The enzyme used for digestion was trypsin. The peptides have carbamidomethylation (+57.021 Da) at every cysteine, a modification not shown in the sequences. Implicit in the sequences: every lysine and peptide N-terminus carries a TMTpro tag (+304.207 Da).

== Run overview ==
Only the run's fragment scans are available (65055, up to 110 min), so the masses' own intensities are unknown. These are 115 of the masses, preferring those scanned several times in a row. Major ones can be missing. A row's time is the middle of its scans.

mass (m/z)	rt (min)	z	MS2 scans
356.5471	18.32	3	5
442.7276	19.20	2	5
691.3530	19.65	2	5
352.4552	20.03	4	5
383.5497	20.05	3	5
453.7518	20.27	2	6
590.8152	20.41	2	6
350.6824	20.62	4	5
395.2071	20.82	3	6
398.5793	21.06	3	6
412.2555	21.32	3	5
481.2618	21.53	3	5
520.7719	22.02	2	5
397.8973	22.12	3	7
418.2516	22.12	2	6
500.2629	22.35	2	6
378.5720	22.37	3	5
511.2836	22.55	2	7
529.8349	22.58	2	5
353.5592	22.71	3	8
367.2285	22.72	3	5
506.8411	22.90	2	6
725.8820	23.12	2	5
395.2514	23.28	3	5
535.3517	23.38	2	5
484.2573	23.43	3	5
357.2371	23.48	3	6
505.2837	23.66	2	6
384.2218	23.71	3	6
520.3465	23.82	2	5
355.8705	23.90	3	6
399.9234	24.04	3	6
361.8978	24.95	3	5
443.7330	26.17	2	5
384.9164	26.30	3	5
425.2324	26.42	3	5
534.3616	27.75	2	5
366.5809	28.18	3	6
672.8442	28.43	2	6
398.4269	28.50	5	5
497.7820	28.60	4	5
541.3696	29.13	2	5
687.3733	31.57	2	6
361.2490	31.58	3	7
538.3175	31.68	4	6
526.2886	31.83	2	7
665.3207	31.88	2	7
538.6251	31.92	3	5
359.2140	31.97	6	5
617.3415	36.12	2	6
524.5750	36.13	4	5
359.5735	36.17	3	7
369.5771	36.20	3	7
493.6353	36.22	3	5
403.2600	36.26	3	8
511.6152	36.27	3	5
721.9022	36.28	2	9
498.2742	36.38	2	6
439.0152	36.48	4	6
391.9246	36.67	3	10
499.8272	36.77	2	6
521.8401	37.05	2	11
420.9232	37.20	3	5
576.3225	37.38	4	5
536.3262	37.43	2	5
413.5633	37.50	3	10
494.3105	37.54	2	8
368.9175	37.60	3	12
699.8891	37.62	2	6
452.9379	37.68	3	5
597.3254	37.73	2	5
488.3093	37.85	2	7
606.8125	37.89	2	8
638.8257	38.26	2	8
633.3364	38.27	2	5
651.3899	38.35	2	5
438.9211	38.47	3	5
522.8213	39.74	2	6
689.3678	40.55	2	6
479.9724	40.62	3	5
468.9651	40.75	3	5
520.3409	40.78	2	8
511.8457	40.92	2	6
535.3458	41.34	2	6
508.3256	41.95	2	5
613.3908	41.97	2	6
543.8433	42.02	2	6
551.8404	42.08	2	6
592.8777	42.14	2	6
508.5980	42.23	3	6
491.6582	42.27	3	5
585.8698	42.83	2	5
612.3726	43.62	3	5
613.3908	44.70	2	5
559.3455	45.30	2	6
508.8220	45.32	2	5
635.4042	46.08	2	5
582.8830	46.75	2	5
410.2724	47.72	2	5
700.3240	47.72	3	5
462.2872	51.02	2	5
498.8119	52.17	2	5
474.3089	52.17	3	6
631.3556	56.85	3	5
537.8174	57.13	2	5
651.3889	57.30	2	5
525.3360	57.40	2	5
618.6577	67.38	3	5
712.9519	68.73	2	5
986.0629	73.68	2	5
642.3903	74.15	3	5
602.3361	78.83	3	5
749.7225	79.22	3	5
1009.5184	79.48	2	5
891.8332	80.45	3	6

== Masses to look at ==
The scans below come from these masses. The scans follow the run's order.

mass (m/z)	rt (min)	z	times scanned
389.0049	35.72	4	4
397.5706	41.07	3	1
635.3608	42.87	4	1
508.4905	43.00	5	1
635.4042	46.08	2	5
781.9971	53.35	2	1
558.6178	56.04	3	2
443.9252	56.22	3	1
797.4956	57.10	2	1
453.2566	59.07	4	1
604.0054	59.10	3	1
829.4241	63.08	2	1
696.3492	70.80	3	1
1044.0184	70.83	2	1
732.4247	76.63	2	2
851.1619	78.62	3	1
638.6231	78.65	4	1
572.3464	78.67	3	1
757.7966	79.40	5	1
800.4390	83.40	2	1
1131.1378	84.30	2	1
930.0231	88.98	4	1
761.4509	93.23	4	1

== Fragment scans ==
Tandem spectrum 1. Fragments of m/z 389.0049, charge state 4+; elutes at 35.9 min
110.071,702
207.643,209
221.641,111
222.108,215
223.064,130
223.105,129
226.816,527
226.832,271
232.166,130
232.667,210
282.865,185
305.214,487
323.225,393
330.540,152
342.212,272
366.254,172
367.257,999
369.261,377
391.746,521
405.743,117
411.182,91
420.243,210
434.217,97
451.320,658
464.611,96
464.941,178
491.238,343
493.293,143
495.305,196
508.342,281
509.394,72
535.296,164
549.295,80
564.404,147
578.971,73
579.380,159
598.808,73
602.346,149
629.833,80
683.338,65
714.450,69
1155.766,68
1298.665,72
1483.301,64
Identified fragments: no ion series assigned
Possible sequences: none found

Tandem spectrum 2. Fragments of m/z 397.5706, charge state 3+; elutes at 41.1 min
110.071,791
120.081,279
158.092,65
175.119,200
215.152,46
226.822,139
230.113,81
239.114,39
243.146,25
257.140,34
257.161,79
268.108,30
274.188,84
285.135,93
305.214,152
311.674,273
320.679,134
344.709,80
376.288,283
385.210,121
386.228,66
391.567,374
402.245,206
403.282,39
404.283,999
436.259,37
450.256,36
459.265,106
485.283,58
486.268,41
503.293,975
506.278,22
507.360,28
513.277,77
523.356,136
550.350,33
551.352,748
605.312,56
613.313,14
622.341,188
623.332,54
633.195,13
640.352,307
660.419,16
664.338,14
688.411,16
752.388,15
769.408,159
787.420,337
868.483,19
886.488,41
Identified fragments: 175.119 y1 +R, 274.188 y2 +V, 402.245 y3 +Q, 503.293 y4 +T, 640.352 y5 +H, 320.679 y5^2, 787.420 y6 +F, 404.283 b1 +V, 551.352 b2 +F, 688.411 b3 +H, 344.709 b3^2, 459.265 b5^2 +TQ, 158.092 y1-NH3, 257.161 y2-NH3, 485.283 y4-H2O, 486.268 y4-NH3, 243.146 y4-H2O^2, 622.341 y5-H2O, 623.332 y5-NH3, 311.674 y5-H2O^2, 769.408 y6-H2O, 385.210 y6-H2O^2, 386.228 b4-H2O^2, 450.256 b5-H2O^2, 376.288 a1, 523.356 a2, 660.419 a3, 391.567 p-H2O^3, 230.113 internal-TQ, 239.114 internal-HT, 257.140 internal-FH-CO, 285.135 internal-FH, 110.071 imm. H, 120.081 imm. F, 305.214 whole tag
Possible sequences: {"VFHTQVR": "99%"}

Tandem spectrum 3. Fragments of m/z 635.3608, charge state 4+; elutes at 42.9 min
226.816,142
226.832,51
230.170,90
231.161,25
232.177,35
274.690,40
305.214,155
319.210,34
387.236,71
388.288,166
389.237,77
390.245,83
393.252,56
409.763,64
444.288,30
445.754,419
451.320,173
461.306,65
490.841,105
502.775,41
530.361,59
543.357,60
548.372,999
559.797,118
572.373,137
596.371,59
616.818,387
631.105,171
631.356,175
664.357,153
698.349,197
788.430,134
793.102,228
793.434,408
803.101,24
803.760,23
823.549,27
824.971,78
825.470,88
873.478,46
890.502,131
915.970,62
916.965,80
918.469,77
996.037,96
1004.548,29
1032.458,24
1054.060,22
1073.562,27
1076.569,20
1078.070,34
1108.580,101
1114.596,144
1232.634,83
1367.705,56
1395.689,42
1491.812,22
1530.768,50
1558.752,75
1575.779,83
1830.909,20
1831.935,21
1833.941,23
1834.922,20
Identified fragments: 451.320 y1 +K, 548.372 y2 +P, 274.690 y2^2, 490.841 y3^2 +K, 572.373 y4^2 +Y, 824.971 y8^2, 231.161 b1^2 +R, 890.502 b5, 445.754 b5^2, 1004.548 b6 +N, 502.775 b6^2, 559.797 b7^2 +N, 1232.634 b8 +N, 616.818 b8^2, 1395.689 b9 +Y, 698.349 b9^2, 1558.752 b10 +Y, 996.037 b11^2 +K, 664.357 b11^3, 530.361 y2-H2O, 543.357 b2-NH3, 873.478 b5-NH3, 1367.705 a9, 1530.768 a10, 631.105 p-NH3^4, 596.371 internal-YK, 305.214 whole tag, 631.356 p-NH3^4 13C, 825.470 y8^2 13C
Possible sequences: {"RVTNDNNNYYKPK": "99%"}

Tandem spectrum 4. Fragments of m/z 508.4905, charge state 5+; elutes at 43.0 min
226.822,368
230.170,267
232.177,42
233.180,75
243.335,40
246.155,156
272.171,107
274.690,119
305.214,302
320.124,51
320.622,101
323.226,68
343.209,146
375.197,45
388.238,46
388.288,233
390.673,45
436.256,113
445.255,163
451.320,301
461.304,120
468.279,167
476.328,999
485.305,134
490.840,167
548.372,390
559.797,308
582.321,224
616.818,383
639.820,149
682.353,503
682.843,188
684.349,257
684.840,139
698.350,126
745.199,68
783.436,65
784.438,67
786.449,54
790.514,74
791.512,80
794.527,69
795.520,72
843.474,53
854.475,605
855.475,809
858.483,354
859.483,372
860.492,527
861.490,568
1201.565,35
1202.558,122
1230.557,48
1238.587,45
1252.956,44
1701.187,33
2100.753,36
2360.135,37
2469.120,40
The same neutral mass as scan 3, in a different charge state and at about the same time. The peaks in common include that scan's b7^2, b8^2, b9^2, y1, y2, y2^2 and y3^2.
Identified fragments: 451.320 y1 +K, 548.372 y2 +P, 274.690 y2^2, 490.840 y3^2 +K, 388.238 b4^2, 559.797 b7^2 +DNN, 616.818 b8^2 +N, 698.350 b9^2 +Y, 305.214 whole tag
Possible sequences: {"RVTNDNNNYYKPK": "99%"}

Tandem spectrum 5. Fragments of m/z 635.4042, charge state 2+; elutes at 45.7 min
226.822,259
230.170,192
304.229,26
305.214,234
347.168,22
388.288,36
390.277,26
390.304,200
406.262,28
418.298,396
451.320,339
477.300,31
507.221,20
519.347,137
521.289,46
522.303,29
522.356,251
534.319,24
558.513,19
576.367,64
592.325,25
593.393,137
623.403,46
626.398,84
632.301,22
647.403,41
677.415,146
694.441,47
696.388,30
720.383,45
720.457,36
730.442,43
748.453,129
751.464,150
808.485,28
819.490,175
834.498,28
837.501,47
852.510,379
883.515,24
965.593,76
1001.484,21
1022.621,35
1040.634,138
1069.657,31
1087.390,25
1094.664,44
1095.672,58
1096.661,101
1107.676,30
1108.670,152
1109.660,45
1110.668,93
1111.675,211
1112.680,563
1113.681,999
Identified fragments: 451.320 y1 +K, 522.356 y2 +A, 593.393 y3 +A, 694.441 y4 +T, 751.464 y5 +G, 852.510 y6 +T, 418.298 b1 +I, 519.347 b2 +T, 576.367 b3 +G, 677.415 b4 +T, 748.453 b5 +A, 819.490 b6 +A, 834.498 y6-H2O, 730.442 b5-H2O, 390.304 a1, 720.457 a5, 626.398 p-H2O^2, 305.214 whole tag
Possible sequences: {"ITGTAAK": "99%"}

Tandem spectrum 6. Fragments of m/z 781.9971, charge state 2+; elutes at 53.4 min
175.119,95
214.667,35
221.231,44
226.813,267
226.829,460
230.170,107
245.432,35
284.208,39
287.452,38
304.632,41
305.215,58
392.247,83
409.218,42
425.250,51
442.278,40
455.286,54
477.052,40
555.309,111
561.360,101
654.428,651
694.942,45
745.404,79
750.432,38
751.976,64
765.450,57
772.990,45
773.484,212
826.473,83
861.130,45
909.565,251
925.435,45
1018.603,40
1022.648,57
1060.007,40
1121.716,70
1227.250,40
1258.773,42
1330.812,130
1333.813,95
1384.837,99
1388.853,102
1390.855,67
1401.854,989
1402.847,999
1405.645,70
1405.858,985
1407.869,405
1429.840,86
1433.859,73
Identified fragments: 175.119 y1 +R, 442.278 y4 +GPI, 654.428 y6 +IV, 826.473 y8 +GD, 909.565 b3 +KGD, 1022.648 b4 +I, 1121.716 b5 +V, 561.360 b5^2, 694.942 b8^2 +GPI, 425.250 y4-NH3, 1258.773 b7-NH3, 772.990 p-H2O^2, 773.484 p-NH3^2, 305.215 whole tag
Possible sequences: {"KGDIVGPIR": "98%"}

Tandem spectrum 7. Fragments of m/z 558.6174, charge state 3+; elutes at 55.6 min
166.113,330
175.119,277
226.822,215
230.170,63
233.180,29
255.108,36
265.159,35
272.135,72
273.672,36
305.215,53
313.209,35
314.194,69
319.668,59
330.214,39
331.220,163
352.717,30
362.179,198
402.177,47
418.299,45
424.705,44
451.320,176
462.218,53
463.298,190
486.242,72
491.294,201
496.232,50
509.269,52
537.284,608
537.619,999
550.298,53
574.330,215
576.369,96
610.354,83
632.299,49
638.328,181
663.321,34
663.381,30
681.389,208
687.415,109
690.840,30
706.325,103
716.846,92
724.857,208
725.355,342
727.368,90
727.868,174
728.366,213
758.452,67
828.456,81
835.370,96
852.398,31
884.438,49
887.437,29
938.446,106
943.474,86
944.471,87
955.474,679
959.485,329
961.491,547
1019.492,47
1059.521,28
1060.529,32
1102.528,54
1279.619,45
Identified fragments: 175.119 y1 +R, 331.220 y2 +R, 166.113 y2^2, 362.179 y6^2, 852.398 y7 +E, 462.218 y8^2 +A, 491.294 b1 +W, 638.328 b2 +M(ox), 313.209 y2-H2O, 314.194 y2-NH3, 486.242 y4-NH3, 706.325 y6-NH3, 835.370 y7-NH3, 1019.492 y9-NH3, 574.330 b2-CH4SO, 687.415 b3-CH4SO, 758.452 b4-CH4SO, 1279.619 b9-CH4SO, 463.298 a1, 537.284 p-CH4SO^3, 305.215 whole tag, 537.619 p-CH4SO^3 13C
Possible sequences: {"WM(ox)IAEGYGDRR": "99%"}

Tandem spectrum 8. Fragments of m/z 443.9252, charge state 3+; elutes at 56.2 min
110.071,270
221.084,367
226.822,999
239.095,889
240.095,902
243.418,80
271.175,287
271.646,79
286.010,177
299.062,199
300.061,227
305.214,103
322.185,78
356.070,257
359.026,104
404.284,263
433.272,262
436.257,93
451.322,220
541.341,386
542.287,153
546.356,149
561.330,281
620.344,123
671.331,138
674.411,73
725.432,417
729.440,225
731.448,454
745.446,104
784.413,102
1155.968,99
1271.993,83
Identified fragments: 542.287 y4, 271.646 y4^2, 671.331 y5 +E, 784.413 y6 +I, 433.272 b1 +Q, 546.356 b2 +L, 110.071 imm. H, 305.214 whole tag
Possible sequences: {"QLIEHMVR": "90%"}

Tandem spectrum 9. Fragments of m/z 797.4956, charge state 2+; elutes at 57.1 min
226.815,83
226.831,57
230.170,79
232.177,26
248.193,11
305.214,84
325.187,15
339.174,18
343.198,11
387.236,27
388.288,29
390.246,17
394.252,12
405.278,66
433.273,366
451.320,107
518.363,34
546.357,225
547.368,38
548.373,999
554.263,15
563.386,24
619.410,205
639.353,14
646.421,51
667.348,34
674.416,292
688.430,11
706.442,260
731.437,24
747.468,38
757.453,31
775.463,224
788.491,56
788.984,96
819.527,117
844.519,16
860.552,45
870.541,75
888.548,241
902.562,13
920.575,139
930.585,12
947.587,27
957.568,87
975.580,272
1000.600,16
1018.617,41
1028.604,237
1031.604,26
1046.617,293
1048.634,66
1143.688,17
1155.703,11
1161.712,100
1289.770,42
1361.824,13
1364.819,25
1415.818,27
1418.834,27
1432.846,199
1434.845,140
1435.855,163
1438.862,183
Identified fragments: 451.320 y1 +K, 548.373 y2 +P, 619.410 y3 +A, 706.442 y4 +S, 819.527 y5 +L, 920.575 y6 +T, 1048.634 y7 +Q, 1161.712 y8 +L, 433.273 b1 +Q, 546.357 b2 +L, 674.416 b3 +Q, 775.463 b4 +T, 888.548 b5 +L, 975.580 b6 +S, 1046.617 b7 +A, 688.430 y4-H2O, 902.562 y6-H2O, 1031.604 y7-NH3, 757.453 b4-H2O, 870.541 b5-H2O, 957.568 b6-H2O, 1028.604 b7-H2O, 405.278 a1, 518.363 a2, 646.421 a3, 747.468 a4, 860.552 a5, 947.587 a6, 1018.617 a7, 788.491 p-H2O^2, 788.984 p-NH3^2, 325.187 internal-LQT-H2O, 343.198 internal-LQT, 305.214 whole tag
Possible sequences: {"QLQTLSAPK": "99%"}

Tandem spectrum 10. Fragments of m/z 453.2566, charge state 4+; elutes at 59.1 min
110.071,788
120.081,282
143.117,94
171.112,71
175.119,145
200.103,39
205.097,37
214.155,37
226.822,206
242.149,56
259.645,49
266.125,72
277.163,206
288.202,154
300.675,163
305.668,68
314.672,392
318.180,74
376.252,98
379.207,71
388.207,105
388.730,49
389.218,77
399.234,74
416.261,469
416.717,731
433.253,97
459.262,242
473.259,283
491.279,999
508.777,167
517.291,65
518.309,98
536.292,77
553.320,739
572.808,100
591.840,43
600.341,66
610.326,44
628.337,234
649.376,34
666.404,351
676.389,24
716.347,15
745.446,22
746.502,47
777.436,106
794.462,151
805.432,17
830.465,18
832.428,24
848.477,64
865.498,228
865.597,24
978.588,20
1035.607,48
Identified fragments: 175.119 y1 +R, 288.202 y2 +L, 416.261 y3 +Q, 553.320 y4 +H, 277.163 y4^2, 666.404 y5 +L, 794.462 y6 +Q, 865.498 y7 +A, 433.253 y7^2, 978.588 y8 +L, 1035.607 y9 +G, 518.309 y9^2, 591.840 y10^2 +F, 376.252 b1 +A, 491.279 b2 +D, 628.337 b3 +H, 314.672 b3^2, 388.207 b4^2 +F, 832.428 b5 +G, 416.717 b5^2, 473.259 b6^2 +L, 508.777 b7^2 +A, 572.808 b8^2 +Q, 399.234 y3-NH3, 536.292 y4-NH3, 649.376 y5-NH3, 777.436 y6-NH3, 389.218 y6-NH3^2, 848.477 y7-NH3, 610.326 b3-H2O, 305.668 b3-H2O^2, 600.341 a3, 143.117 internal-GL-CO, 171.112 internal-GL, 200.103 internal-AQ, 205.097 internal-FG, 214.155 internal-QL-CO, 242.149 internal-QL, 266.125 internal-HQ, 318.180 internal-FGL, 379.207 internal-QLH, 110.071 imm. H, 120.081 imm. F
Possible sequences: {"ADHFGLAQLHQLR": "99%"}

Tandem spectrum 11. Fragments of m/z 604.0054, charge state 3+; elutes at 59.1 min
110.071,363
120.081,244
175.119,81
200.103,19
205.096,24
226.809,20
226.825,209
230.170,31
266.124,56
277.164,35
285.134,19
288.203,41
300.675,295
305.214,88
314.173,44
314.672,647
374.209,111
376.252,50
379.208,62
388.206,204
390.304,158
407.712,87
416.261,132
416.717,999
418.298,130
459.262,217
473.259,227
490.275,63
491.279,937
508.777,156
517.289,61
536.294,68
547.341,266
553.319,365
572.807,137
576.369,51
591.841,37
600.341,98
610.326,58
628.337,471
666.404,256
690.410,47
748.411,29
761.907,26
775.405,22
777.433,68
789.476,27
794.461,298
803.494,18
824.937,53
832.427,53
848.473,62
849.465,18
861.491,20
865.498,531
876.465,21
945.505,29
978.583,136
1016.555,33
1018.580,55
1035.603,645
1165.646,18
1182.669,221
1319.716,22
Same neutral mass as scan 10, in a different charge state and at about the same time. The peaks in common include that scan's y4, y4^2, y5, y6, y7, y8, y9 and y10^2.
Identified fragments: 175.119 y1 +R, 288.203 y2 +L, 416.261 y3 +Q, 553.319 y4 +H, 277.164 y4^2, 666.404 y5 +L, 794.461 y6 +Q, 865.498 y7 +A, 978.583 y8 +L, 1035.603 y9 +G, 1182.669 y10 +F, 591.841 y10^2, 376.252 b1 +A, 491.279 b2 +D, 628.337 b3 +H, 314.672 b3^2, 775.405 b4 +F, 388.206 b4^2, 832.427 b5 +G, 416.717 b5^2, 945.505 b6 +L, 473.259 b6^2, 1016.555 b7 +A, 508.777 b7^2, 572.807 b8^2 +Q, 761.907 b11^2 +LHQ, 536.294 y4-NH3, 777.433 y6-NH3, 848.473 y7-NH3, 1018.580 y9-NH3, 1165.646 y10-NH3, 610.326 b3-H2O, 407.712 b5-H2O^2, 600.341 a3, 200.103 internal-AQ, 205.096 internal-FG, 266.124 internal-HQ, 285.134 internal-HF, 379.208 internal-QLH, 110.071 imm. H, 120.081 imm. F, 305.214 whole tag
Possible sequences: {"ADHFGLAQLHQLR": "99%"}

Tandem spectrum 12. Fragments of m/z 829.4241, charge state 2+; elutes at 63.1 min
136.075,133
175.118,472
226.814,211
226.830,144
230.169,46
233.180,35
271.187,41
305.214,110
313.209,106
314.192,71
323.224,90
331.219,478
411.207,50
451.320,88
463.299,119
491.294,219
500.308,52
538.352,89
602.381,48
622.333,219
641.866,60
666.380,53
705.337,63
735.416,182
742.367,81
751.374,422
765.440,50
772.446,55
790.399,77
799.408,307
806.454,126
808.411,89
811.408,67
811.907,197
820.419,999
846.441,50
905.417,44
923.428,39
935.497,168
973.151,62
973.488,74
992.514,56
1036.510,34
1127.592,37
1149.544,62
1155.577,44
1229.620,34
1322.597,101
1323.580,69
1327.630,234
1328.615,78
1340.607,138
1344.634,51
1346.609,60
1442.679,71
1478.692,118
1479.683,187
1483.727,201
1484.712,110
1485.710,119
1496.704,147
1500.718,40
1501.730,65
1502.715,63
Compared with scan 7, the neutral mass is about 16.00 Da lighter. Recurring here: that scan's b1, y1 and y2. Moved by the same mass: that scan's b2 to 622.333.
Identified fragments: 175.118 y1 +R, 331.219 y2 +R, 923.428 y8, 1036.510 y9 +I, 491.294 b1 +W, 622.333 b2 +M, 735.416 b3 +I, 806.454 b4 +A, 935.497 b5 +E, 992.514 b6 +G, 1155.577 b7 +Y, 1327.630 b9 +GD, 1483.727 b10 +R, 742.367 b10^2, 313.209 y2-H2O, 314.192 y2-NH3, 705.337 y6-H2O, 905.417 y8-H2O, 1149.544 y10-H2O, 463.299 a1, 1127.592 a7, 820.419 p-H2O^2, 136.075 imm. Y, 305.214 whole tag
Possible sequences: {"WMIAEGYGDRR": "99%"}

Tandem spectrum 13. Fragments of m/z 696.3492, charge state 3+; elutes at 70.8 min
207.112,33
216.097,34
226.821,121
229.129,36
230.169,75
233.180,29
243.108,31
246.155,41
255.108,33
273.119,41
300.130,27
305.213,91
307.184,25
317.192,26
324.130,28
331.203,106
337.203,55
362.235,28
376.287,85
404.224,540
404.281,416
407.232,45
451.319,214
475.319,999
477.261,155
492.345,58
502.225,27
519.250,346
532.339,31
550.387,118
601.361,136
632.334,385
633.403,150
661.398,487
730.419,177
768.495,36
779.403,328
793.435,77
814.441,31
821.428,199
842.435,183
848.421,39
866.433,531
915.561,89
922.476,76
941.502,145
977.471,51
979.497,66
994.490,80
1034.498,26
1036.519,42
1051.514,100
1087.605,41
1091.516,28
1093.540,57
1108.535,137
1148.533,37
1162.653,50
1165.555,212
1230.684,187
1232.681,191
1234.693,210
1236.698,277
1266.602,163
Identified fragments: 246.155 y2 +AR, 317.192 y3 +A, 404.224 y4 +S, 519.250 y5 +D, 632.334 y6 +I, 779.403 y7 +F, 866.433 y8 +S, 994.490 y9 +Q, 1051.514 y10 +G, 1108.535 y11 +G, 1165.555 y12 +G, 1266.602 y13 +T, 404.281 b1 +V, 475.319 b2 +A, 661.398 b3 +W, 821.428 b4 +C, 922.476 b5 +T, 979.497 b6 +G, 1036.519 b7 +G, 1093.540 b8 +G, 229.129 y2-NH3, 502.225 y5-NH3, 848.421 y8-H2O, 977.471 y9-NH3, 1091.516 y11-NH3, 1148.533 y12-NH3, 376.287 a1, 633.403 a3, 793.435 a4, 216.097 internal-QS, 243.108 internal-GGQ, 255.108 internal-GQS-H2O, 273.119 internal-GQS, 300.130 internal-GGGQ, 305.213 whole tag
Possible sequences: {"VAWCTGGGQSFIDSAAR": "99%"}

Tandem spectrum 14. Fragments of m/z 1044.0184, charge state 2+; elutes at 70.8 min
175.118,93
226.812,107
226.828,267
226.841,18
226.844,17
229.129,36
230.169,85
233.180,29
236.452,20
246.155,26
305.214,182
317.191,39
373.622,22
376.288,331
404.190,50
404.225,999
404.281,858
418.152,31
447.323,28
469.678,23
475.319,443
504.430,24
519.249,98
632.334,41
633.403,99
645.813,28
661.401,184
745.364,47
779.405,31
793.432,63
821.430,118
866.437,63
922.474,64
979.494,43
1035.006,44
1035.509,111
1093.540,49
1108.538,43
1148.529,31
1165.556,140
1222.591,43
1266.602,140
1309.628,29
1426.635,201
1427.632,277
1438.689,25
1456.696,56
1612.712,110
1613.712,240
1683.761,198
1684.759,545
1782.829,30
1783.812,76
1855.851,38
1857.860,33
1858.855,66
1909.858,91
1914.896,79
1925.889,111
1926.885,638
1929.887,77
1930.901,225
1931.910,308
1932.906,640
The same neutral mass as scan 13, in a different charge state and at about the same time. Shared peaks include that scan's y4, y5, y6, y7, y8, y11, y12 and y13.
Identified fragments: 175.118 y1 +R, 246.155 y2 +A, 317.191 y3 +A, 404.225 y4 +S, 519.249 y5 +D, 632.334 y6 +I, 779.405 y7 +F, 866.437 y8 +S, 1108.538 y11 +GGQ, 1165.556 y12 +G, 1266.602 y13 +T, 1426.635 y14 +C, 1612.712 y15 +W, 1683.761 y16 +A, 404.281 b1 +V, 475.319 b2 +A, 661.401 b3 +W, 821.430 b4 +C, 922.474 b5 +T, 979.494 b6 +G, 1093.540 b8 +GG, 229.129 y2-NH3, 1148.529 y12-NH3, 376.288 a1, 447.323 a2, 633.403 a3, 793.432 a4, 1035.006 p-H2O^2, 1035.509 p-NH3^2, 418.152 internal-AWC, 305.214 whole tag, 1427.632 y14 13C
Possible sequences: {"VAWCTGGGQSFIDSAAR": "99%"}

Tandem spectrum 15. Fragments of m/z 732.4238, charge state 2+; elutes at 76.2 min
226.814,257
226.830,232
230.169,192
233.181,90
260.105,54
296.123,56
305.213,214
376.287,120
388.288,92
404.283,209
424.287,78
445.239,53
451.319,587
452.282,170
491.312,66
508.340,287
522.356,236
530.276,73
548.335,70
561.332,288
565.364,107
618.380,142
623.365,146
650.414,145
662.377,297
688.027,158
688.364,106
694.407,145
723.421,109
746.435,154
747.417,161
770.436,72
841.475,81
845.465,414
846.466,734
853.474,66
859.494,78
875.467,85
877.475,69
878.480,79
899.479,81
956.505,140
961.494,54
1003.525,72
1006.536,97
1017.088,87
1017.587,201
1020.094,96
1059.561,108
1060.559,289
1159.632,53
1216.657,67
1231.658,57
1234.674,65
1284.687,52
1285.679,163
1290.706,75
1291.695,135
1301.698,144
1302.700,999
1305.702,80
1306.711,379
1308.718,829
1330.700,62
Identified fragments: 451.319 y1 +K, 508.340 y2 +G, 623.365 y3 +N(deam), 770.436 y4 +F, 899.479 y5 +E, 452.282 b1 +F, 565.364 b2 +I, 694.407 b3 +E, 841.475 b4 +F, 956.505 b5 +N(deam), 491.312 y2-NH3, 424.287 a1, 723.421 p-H2O^2, 305.213 whole tag
Possible sequences: {"FIEFN(deam)GK": "99%"}

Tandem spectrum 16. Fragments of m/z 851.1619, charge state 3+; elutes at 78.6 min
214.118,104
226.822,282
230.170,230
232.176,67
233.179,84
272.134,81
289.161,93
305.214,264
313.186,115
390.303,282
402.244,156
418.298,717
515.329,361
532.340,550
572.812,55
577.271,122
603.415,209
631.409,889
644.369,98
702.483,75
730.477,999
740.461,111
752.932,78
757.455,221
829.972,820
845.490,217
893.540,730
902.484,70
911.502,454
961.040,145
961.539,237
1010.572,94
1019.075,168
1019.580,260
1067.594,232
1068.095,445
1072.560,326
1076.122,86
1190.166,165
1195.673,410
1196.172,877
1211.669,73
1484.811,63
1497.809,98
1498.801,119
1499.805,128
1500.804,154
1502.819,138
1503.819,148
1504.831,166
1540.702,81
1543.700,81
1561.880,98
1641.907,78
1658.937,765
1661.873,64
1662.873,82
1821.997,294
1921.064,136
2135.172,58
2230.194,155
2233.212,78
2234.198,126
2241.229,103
Identified fragments: 289.161 y2 +NR, 402.244 y3 +L, 515.329 y4 +I, 644.369 y5 +E, 757.455 y6 +L, 1072.560 y9 +GEE, 752.932 y10^2 +K, 1561.880 y11 +G, 1658.937 y12 +P, 829.972 y12^2, 1821.997 y13 +Y, 911.502 y13^2, 1921.064 y14 +V, 961.040 y14^2, 1010.572 y15^2 +V, 1067.594 y16^2 +N, 418.298 b1 +I, 532.340 b2 +N, 631.409 b3 +V, 730.477 b4 +V, 893.540 b5 +Y, 740.461 b8^2 +PGK, 1019.075 b13^2, 272.134 y2-NH3, 1641.907 y12-NH3, 390.303 a1, 603.415 a3, 702.483 a4, 845.490 p-NH3^3, 214.118 internal-NV, 313.186 internal-NVV, 902.484 internal-PGKGEE, 305.214 whole tag, 961.539 y14^2 13C, 1019.580 b13^2 13C, 1068.095 y16^2 13C
Possible sequences: {"INVVYPGKGEELEILNR": "99%"}

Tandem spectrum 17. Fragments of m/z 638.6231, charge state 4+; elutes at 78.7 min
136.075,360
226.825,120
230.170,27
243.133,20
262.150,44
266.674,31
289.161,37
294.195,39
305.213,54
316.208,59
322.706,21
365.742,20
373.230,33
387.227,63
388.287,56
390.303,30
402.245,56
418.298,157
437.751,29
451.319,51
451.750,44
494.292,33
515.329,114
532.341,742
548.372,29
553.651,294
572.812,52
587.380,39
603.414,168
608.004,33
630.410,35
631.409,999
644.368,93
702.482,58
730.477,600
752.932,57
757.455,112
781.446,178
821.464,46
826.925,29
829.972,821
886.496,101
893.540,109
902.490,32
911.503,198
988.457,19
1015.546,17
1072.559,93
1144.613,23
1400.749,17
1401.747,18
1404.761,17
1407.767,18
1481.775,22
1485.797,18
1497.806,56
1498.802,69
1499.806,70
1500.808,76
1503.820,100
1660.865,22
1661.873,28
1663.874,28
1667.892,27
The same neutral mass as scan 16, in a different charge state and at about the same time. Recurring here: that scan's y3, y4, y5, y6, y9, y10^2, y12^2 and y13^2.
Identified fragments: 289.161 y2 +NR, 402.245 y3 +L, 515.329 y4 +I, 644.368 y5 +E, 757.455 y6 +L, 886.496 y7 +E, 1015.546 y8 +E, 1072.559 y9 +G, 752.932 y10^2 +K, 781.446 y11^2 +G, 829.972 y12^2 +P, 553.651 y12^3, 911.503 y13^2 +Y, 608.004 y13^3, 418.298 b1 +I, 532.341 b2 +N, 631.409 b3 +V, 730.477 b4 +V, 893.540 b5 +Y, 821.464 y12-NH3^2, 902.490 y13-H2O^2, 390.303 a1, 603.414 a3, 702.482 a4, 243.133 internal-EL, 587.380 internal-PGK, 136.075 imm. Y, 305.213 whole tag
Possible sequences: {"INVVYPGKGEELEILNR": "99%"}

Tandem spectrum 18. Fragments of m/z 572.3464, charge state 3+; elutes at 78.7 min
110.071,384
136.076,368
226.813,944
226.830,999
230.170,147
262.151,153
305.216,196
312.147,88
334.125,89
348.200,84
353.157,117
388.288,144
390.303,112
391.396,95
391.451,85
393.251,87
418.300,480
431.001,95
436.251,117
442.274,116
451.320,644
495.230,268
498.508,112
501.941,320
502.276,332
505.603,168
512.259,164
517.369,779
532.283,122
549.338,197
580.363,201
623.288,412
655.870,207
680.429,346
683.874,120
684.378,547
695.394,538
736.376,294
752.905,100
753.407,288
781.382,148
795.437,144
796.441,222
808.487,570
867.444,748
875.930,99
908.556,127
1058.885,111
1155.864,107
Identified fragments: 451.320 y1 +K, 580.363 y2 +E, 695.394 y3 +D, 348.200 y3^2, 418.300 b1 +L, 517.369 b2 +V, 680.429 b3 +Y, 808.487 b4 +Q, 390.303 a1, 136.076 imm. Y, 305.216 whole tag
Possible sequences: {"LVYQVIDEK": "99%"}

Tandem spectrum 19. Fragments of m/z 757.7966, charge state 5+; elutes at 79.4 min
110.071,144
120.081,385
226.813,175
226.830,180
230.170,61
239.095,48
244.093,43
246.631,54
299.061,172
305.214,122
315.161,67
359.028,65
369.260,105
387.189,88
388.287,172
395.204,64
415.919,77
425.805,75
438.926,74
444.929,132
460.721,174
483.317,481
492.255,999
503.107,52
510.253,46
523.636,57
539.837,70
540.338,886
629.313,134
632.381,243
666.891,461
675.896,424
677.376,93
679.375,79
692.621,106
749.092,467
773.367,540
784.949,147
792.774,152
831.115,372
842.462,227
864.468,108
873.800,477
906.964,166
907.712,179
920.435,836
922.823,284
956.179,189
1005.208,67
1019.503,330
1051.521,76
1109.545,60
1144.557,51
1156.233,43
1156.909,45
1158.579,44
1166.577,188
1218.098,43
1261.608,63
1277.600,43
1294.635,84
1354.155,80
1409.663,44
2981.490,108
Identified fragments: 395.204 y3 +YGR, 492.255 y4 +P, 246.631 y4^2, 629.313 y5 +H, 315.161 y5^2, 773.367 y7 +GS, 387.189 y7^2, 920.435 y8 +F, 460.721 y8^2, 1019.503 y9 +V, 510.253 y9^2, 1166.577 y10 +F, 1294.635 y11 +Q, 1409.663 y12 +D, 1051.521 y15^2 +EKM, 1144.557 y17^2 +AD, 1218.098 y18^2 +F, 1261.608 y19^2 +S, 369.260 b1^2 +K, 425.805 b2^2 +I, 483.317 b3^2 +D, 540.338 b4^2 +N, 632.381 b6^2 +PS, 675.896 b7^2 +S, 784.949 b9^2 +FA, 842.462 b10^2 +D, 749.092 b12^3 +EK, 792.774 b13^3 +M, 831.115 b14^3 +D, 873.800 b15^3 +Q, 922.823 b16^3 +F, 1277.600 y11-NH3, 666.891 b7-H2O^2, 244.093 internal-DQ, 677.376 internal-DEK, 679.375 internal-KMD, 110.071 imm. H, 120.081 imm. F, 305.214 whole tag
Possible sequences: {"KIDNPSSFADEKMDQFVFGSHPYGR": "99%"}

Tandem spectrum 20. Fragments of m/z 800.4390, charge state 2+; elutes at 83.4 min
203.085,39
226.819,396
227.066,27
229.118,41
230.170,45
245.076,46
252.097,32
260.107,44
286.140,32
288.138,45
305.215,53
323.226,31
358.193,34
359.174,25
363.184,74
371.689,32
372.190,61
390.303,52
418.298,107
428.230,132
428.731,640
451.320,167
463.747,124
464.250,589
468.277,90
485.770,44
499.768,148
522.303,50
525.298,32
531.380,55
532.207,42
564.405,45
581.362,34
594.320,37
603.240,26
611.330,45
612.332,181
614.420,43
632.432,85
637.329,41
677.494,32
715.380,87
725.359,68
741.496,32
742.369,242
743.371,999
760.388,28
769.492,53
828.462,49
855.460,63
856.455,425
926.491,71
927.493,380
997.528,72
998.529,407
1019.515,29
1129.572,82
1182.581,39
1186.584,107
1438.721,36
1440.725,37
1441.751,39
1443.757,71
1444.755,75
Identified fragments: 522.303 y4, 637.329 y5 +D, 1019.515 y9, 1182.581 y10 +Y, 418.298 b1 +I, 581.362 b2 +Y, 390.303 a1, 305.215 whole tag
Possible sequences: {"IYPGVEDFLSR": "90%"}

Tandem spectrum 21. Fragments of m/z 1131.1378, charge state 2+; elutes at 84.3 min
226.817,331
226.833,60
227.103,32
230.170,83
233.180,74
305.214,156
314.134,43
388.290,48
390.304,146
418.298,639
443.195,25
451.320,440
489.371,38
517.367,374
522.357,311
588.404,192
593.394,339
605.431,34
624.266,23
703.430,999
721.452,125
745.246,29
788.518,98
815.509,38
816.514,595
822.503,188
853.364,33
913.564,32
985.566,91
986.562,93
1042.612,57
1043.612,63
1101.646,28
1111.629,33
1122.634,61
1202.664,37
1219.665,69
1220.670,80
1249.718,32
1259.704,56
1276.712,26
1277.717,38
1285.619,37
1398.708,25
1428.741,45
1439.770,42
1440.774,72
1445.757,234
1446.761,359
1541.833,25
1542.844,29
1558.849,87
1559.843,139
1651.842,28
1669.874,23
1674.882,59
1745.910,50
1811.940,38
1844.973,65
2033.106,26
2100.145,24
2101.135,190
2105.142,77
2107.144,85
Identified fragments: 451.320 y1 +K, 522.357 y2 +A, 593.394 y3 +A, 721.452 y4 +Q, 822.503 y5 +T, 985.566 y6 +Y, 1219.665 y8 +SF, 1445.757 y10 +PE, 1558.849 y11 +L, 418.298 b1 +L, 517.367 b2 +V, 588.404 b3 +A, 703.430 b4 +D, 816.514 b5 +L, 913.564 b6 +P, 1042.612 b7 +E, 1276.712 b9 +SF, 1439.770 b10 +Y, 1428.741 y10-NH3, 1111.629 b8-H2O, 1651.842 b12-NH3, 390.304 a1, 489.371 a2, 788.518 a5, 1122.634 p-NH3^2, 227.103 internal-PE, 314.134 internal-PES, 624.266 internal-PESFY, 305.214 whole tag, 986.562 y6 13C, 1043.612 b7 13C, 1220.670 y8 13C, 1277.717 b9 13C, 1440.774 b10 13C, 1446.761 y10 13C, 1559.843 y11 13C
Possible sequences: {"LVADLPESFYTQAAK": "99%"}

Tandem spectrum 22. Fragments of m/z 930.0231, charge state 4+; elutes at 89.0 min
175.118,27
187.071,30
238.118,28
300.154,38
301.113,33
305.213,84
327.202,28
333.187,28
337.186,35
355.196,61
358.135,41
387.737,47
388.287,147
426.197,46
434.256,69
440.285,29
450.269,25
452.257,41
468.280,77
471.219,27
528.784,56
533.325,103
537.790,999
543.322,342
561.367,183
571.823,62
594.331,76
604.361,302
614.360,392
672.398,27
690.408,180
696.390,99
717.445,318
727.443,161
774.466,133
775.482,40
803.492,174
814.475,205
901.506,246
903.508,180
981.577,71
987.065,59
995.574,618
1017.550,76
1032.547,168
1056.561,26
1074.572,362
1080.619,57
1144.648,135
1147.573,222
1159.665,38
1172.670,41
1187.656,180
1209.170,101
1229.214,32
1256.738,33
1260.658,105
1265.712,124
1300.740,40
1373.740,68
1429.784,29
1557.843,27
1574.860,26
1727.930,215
Identified fragments: 175.118 y1 +R, 333.187 y3 +AS, 543.322 y5 +PL, 614.360 y6 +A, 727.443 y7 +I, 814.475 y8 +S, 901.506 y9 +S, 1032.547 y10 +M, 1147.573 y11 +D, 1260.658 y12 +I, 1373.740 y13 +L, 1727.930 y17, 1080.619 y18^2 +K, 1144.648 y20^2 +GA, 1209.170 y21^2 +E, 1265.712 y22^2 +I, 434.256 b1 +E, 533.325 b2 +V, 604.361 b3 +A, 717.445 b4 +L, 774.466 b5 +G, 903.508 b6 +E, 1017.550 b7 +N, 1074.572 b8 +G, 1187.656 b9 +I, 1300.740 b10 +I, 1429.784 b11 +E, 1557.843 b13 +GA, 995.574 b14^2 +K, 1172.670 b18^2, 1229.214 b19^2 +L, 1056.561 b8-H2O, 987.065 b14-NH3^2, 1159.665 a9, 187.071 internal-GE, 300.154 internal-LGE, 301.113 internal-GEN, 355.196 internal-PGTV, 358.135 internal-GENG, 468.280 internal-PGTVL, 561.367 internal-GAK, 690.408 internal-EGAK, 305.213 whole tag
Possible sequences: {"EVALGENGIIEGAKPGTVLIDMSSIAPLASR": "99%"}

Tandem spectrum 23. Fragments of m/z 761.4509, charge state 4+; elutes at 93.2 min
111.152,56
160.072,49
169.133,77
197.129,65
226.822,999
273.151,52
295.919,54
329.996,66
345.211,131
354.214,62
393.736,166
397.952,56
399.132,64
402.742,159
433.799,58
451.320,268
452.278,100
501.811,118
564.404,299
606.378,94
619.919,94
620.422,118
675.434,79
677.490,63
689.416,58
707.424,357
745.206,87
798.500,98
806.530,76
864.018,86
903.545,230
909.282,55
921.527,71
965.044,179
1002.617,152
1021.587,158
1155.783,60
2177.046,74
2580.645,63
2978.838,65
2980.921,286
Identified fragments: 451.320 y1 +K, 564.404 y2 +I, 677.490 y3 +L, 806.530 y4 +E, 619.919 y5^2 +K, 798.500 y8^2 +DEI, 864.018 y9^2 +M, 606.378 b3 +STL, 707.424 b4 +T, 903.545 b6 +PV, 1002.617 b7 +V, 689.416 b4-H2O, 675.434 internal-EIK, 620.422 y5^2 13C
Possible sequences: {"STLTPVVISNMDEIKELIK": "99%"}

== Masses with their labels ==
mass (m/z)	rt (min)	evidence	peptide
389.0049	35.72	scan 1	unknown
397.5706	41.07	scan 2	VFHTQVR
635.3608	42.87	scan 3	RVTNDNNNYYKPK
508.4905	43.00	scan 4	RVTNDNNNYYKPK
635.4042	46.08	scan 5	ITGTAAK
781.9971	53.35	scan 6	KGDIVGPIR
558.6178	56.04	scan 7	WM(ox)IAEGYGDRR
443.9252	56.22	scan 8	QLIEHMVR
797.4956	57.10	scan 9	QLQTLSAPK
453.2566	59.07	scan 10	ADHFGLAQLHQLR
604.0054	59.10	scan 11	ADHFGLAQLHQLR
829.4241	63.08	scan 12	WMIAEGYGDRR
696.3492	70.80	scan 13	VAWCTGGGQSFIDSAAR
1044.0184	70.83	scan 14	VAWCTGGGQSFIDSAAR
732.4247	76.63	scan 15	FIEFN(deam)GK
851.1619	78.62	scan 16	INVVYPGKGEELEILNR
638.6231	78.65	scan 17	INVVYPGKGEELEILNR
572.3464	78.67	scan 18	LVYQVIDEK
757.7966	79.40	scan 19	KIDNPSSFADEKMDQFVFGSHPYGR
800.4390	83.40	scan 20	IYPGVEDFLSR
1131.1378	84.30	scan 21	LVADLPESFYTQAAK
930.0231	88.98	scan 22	EVALGENGIIEGAKPGTVLIDMSSIAPLASR
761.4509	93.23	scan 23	STLTPVVISNMDEIKELIK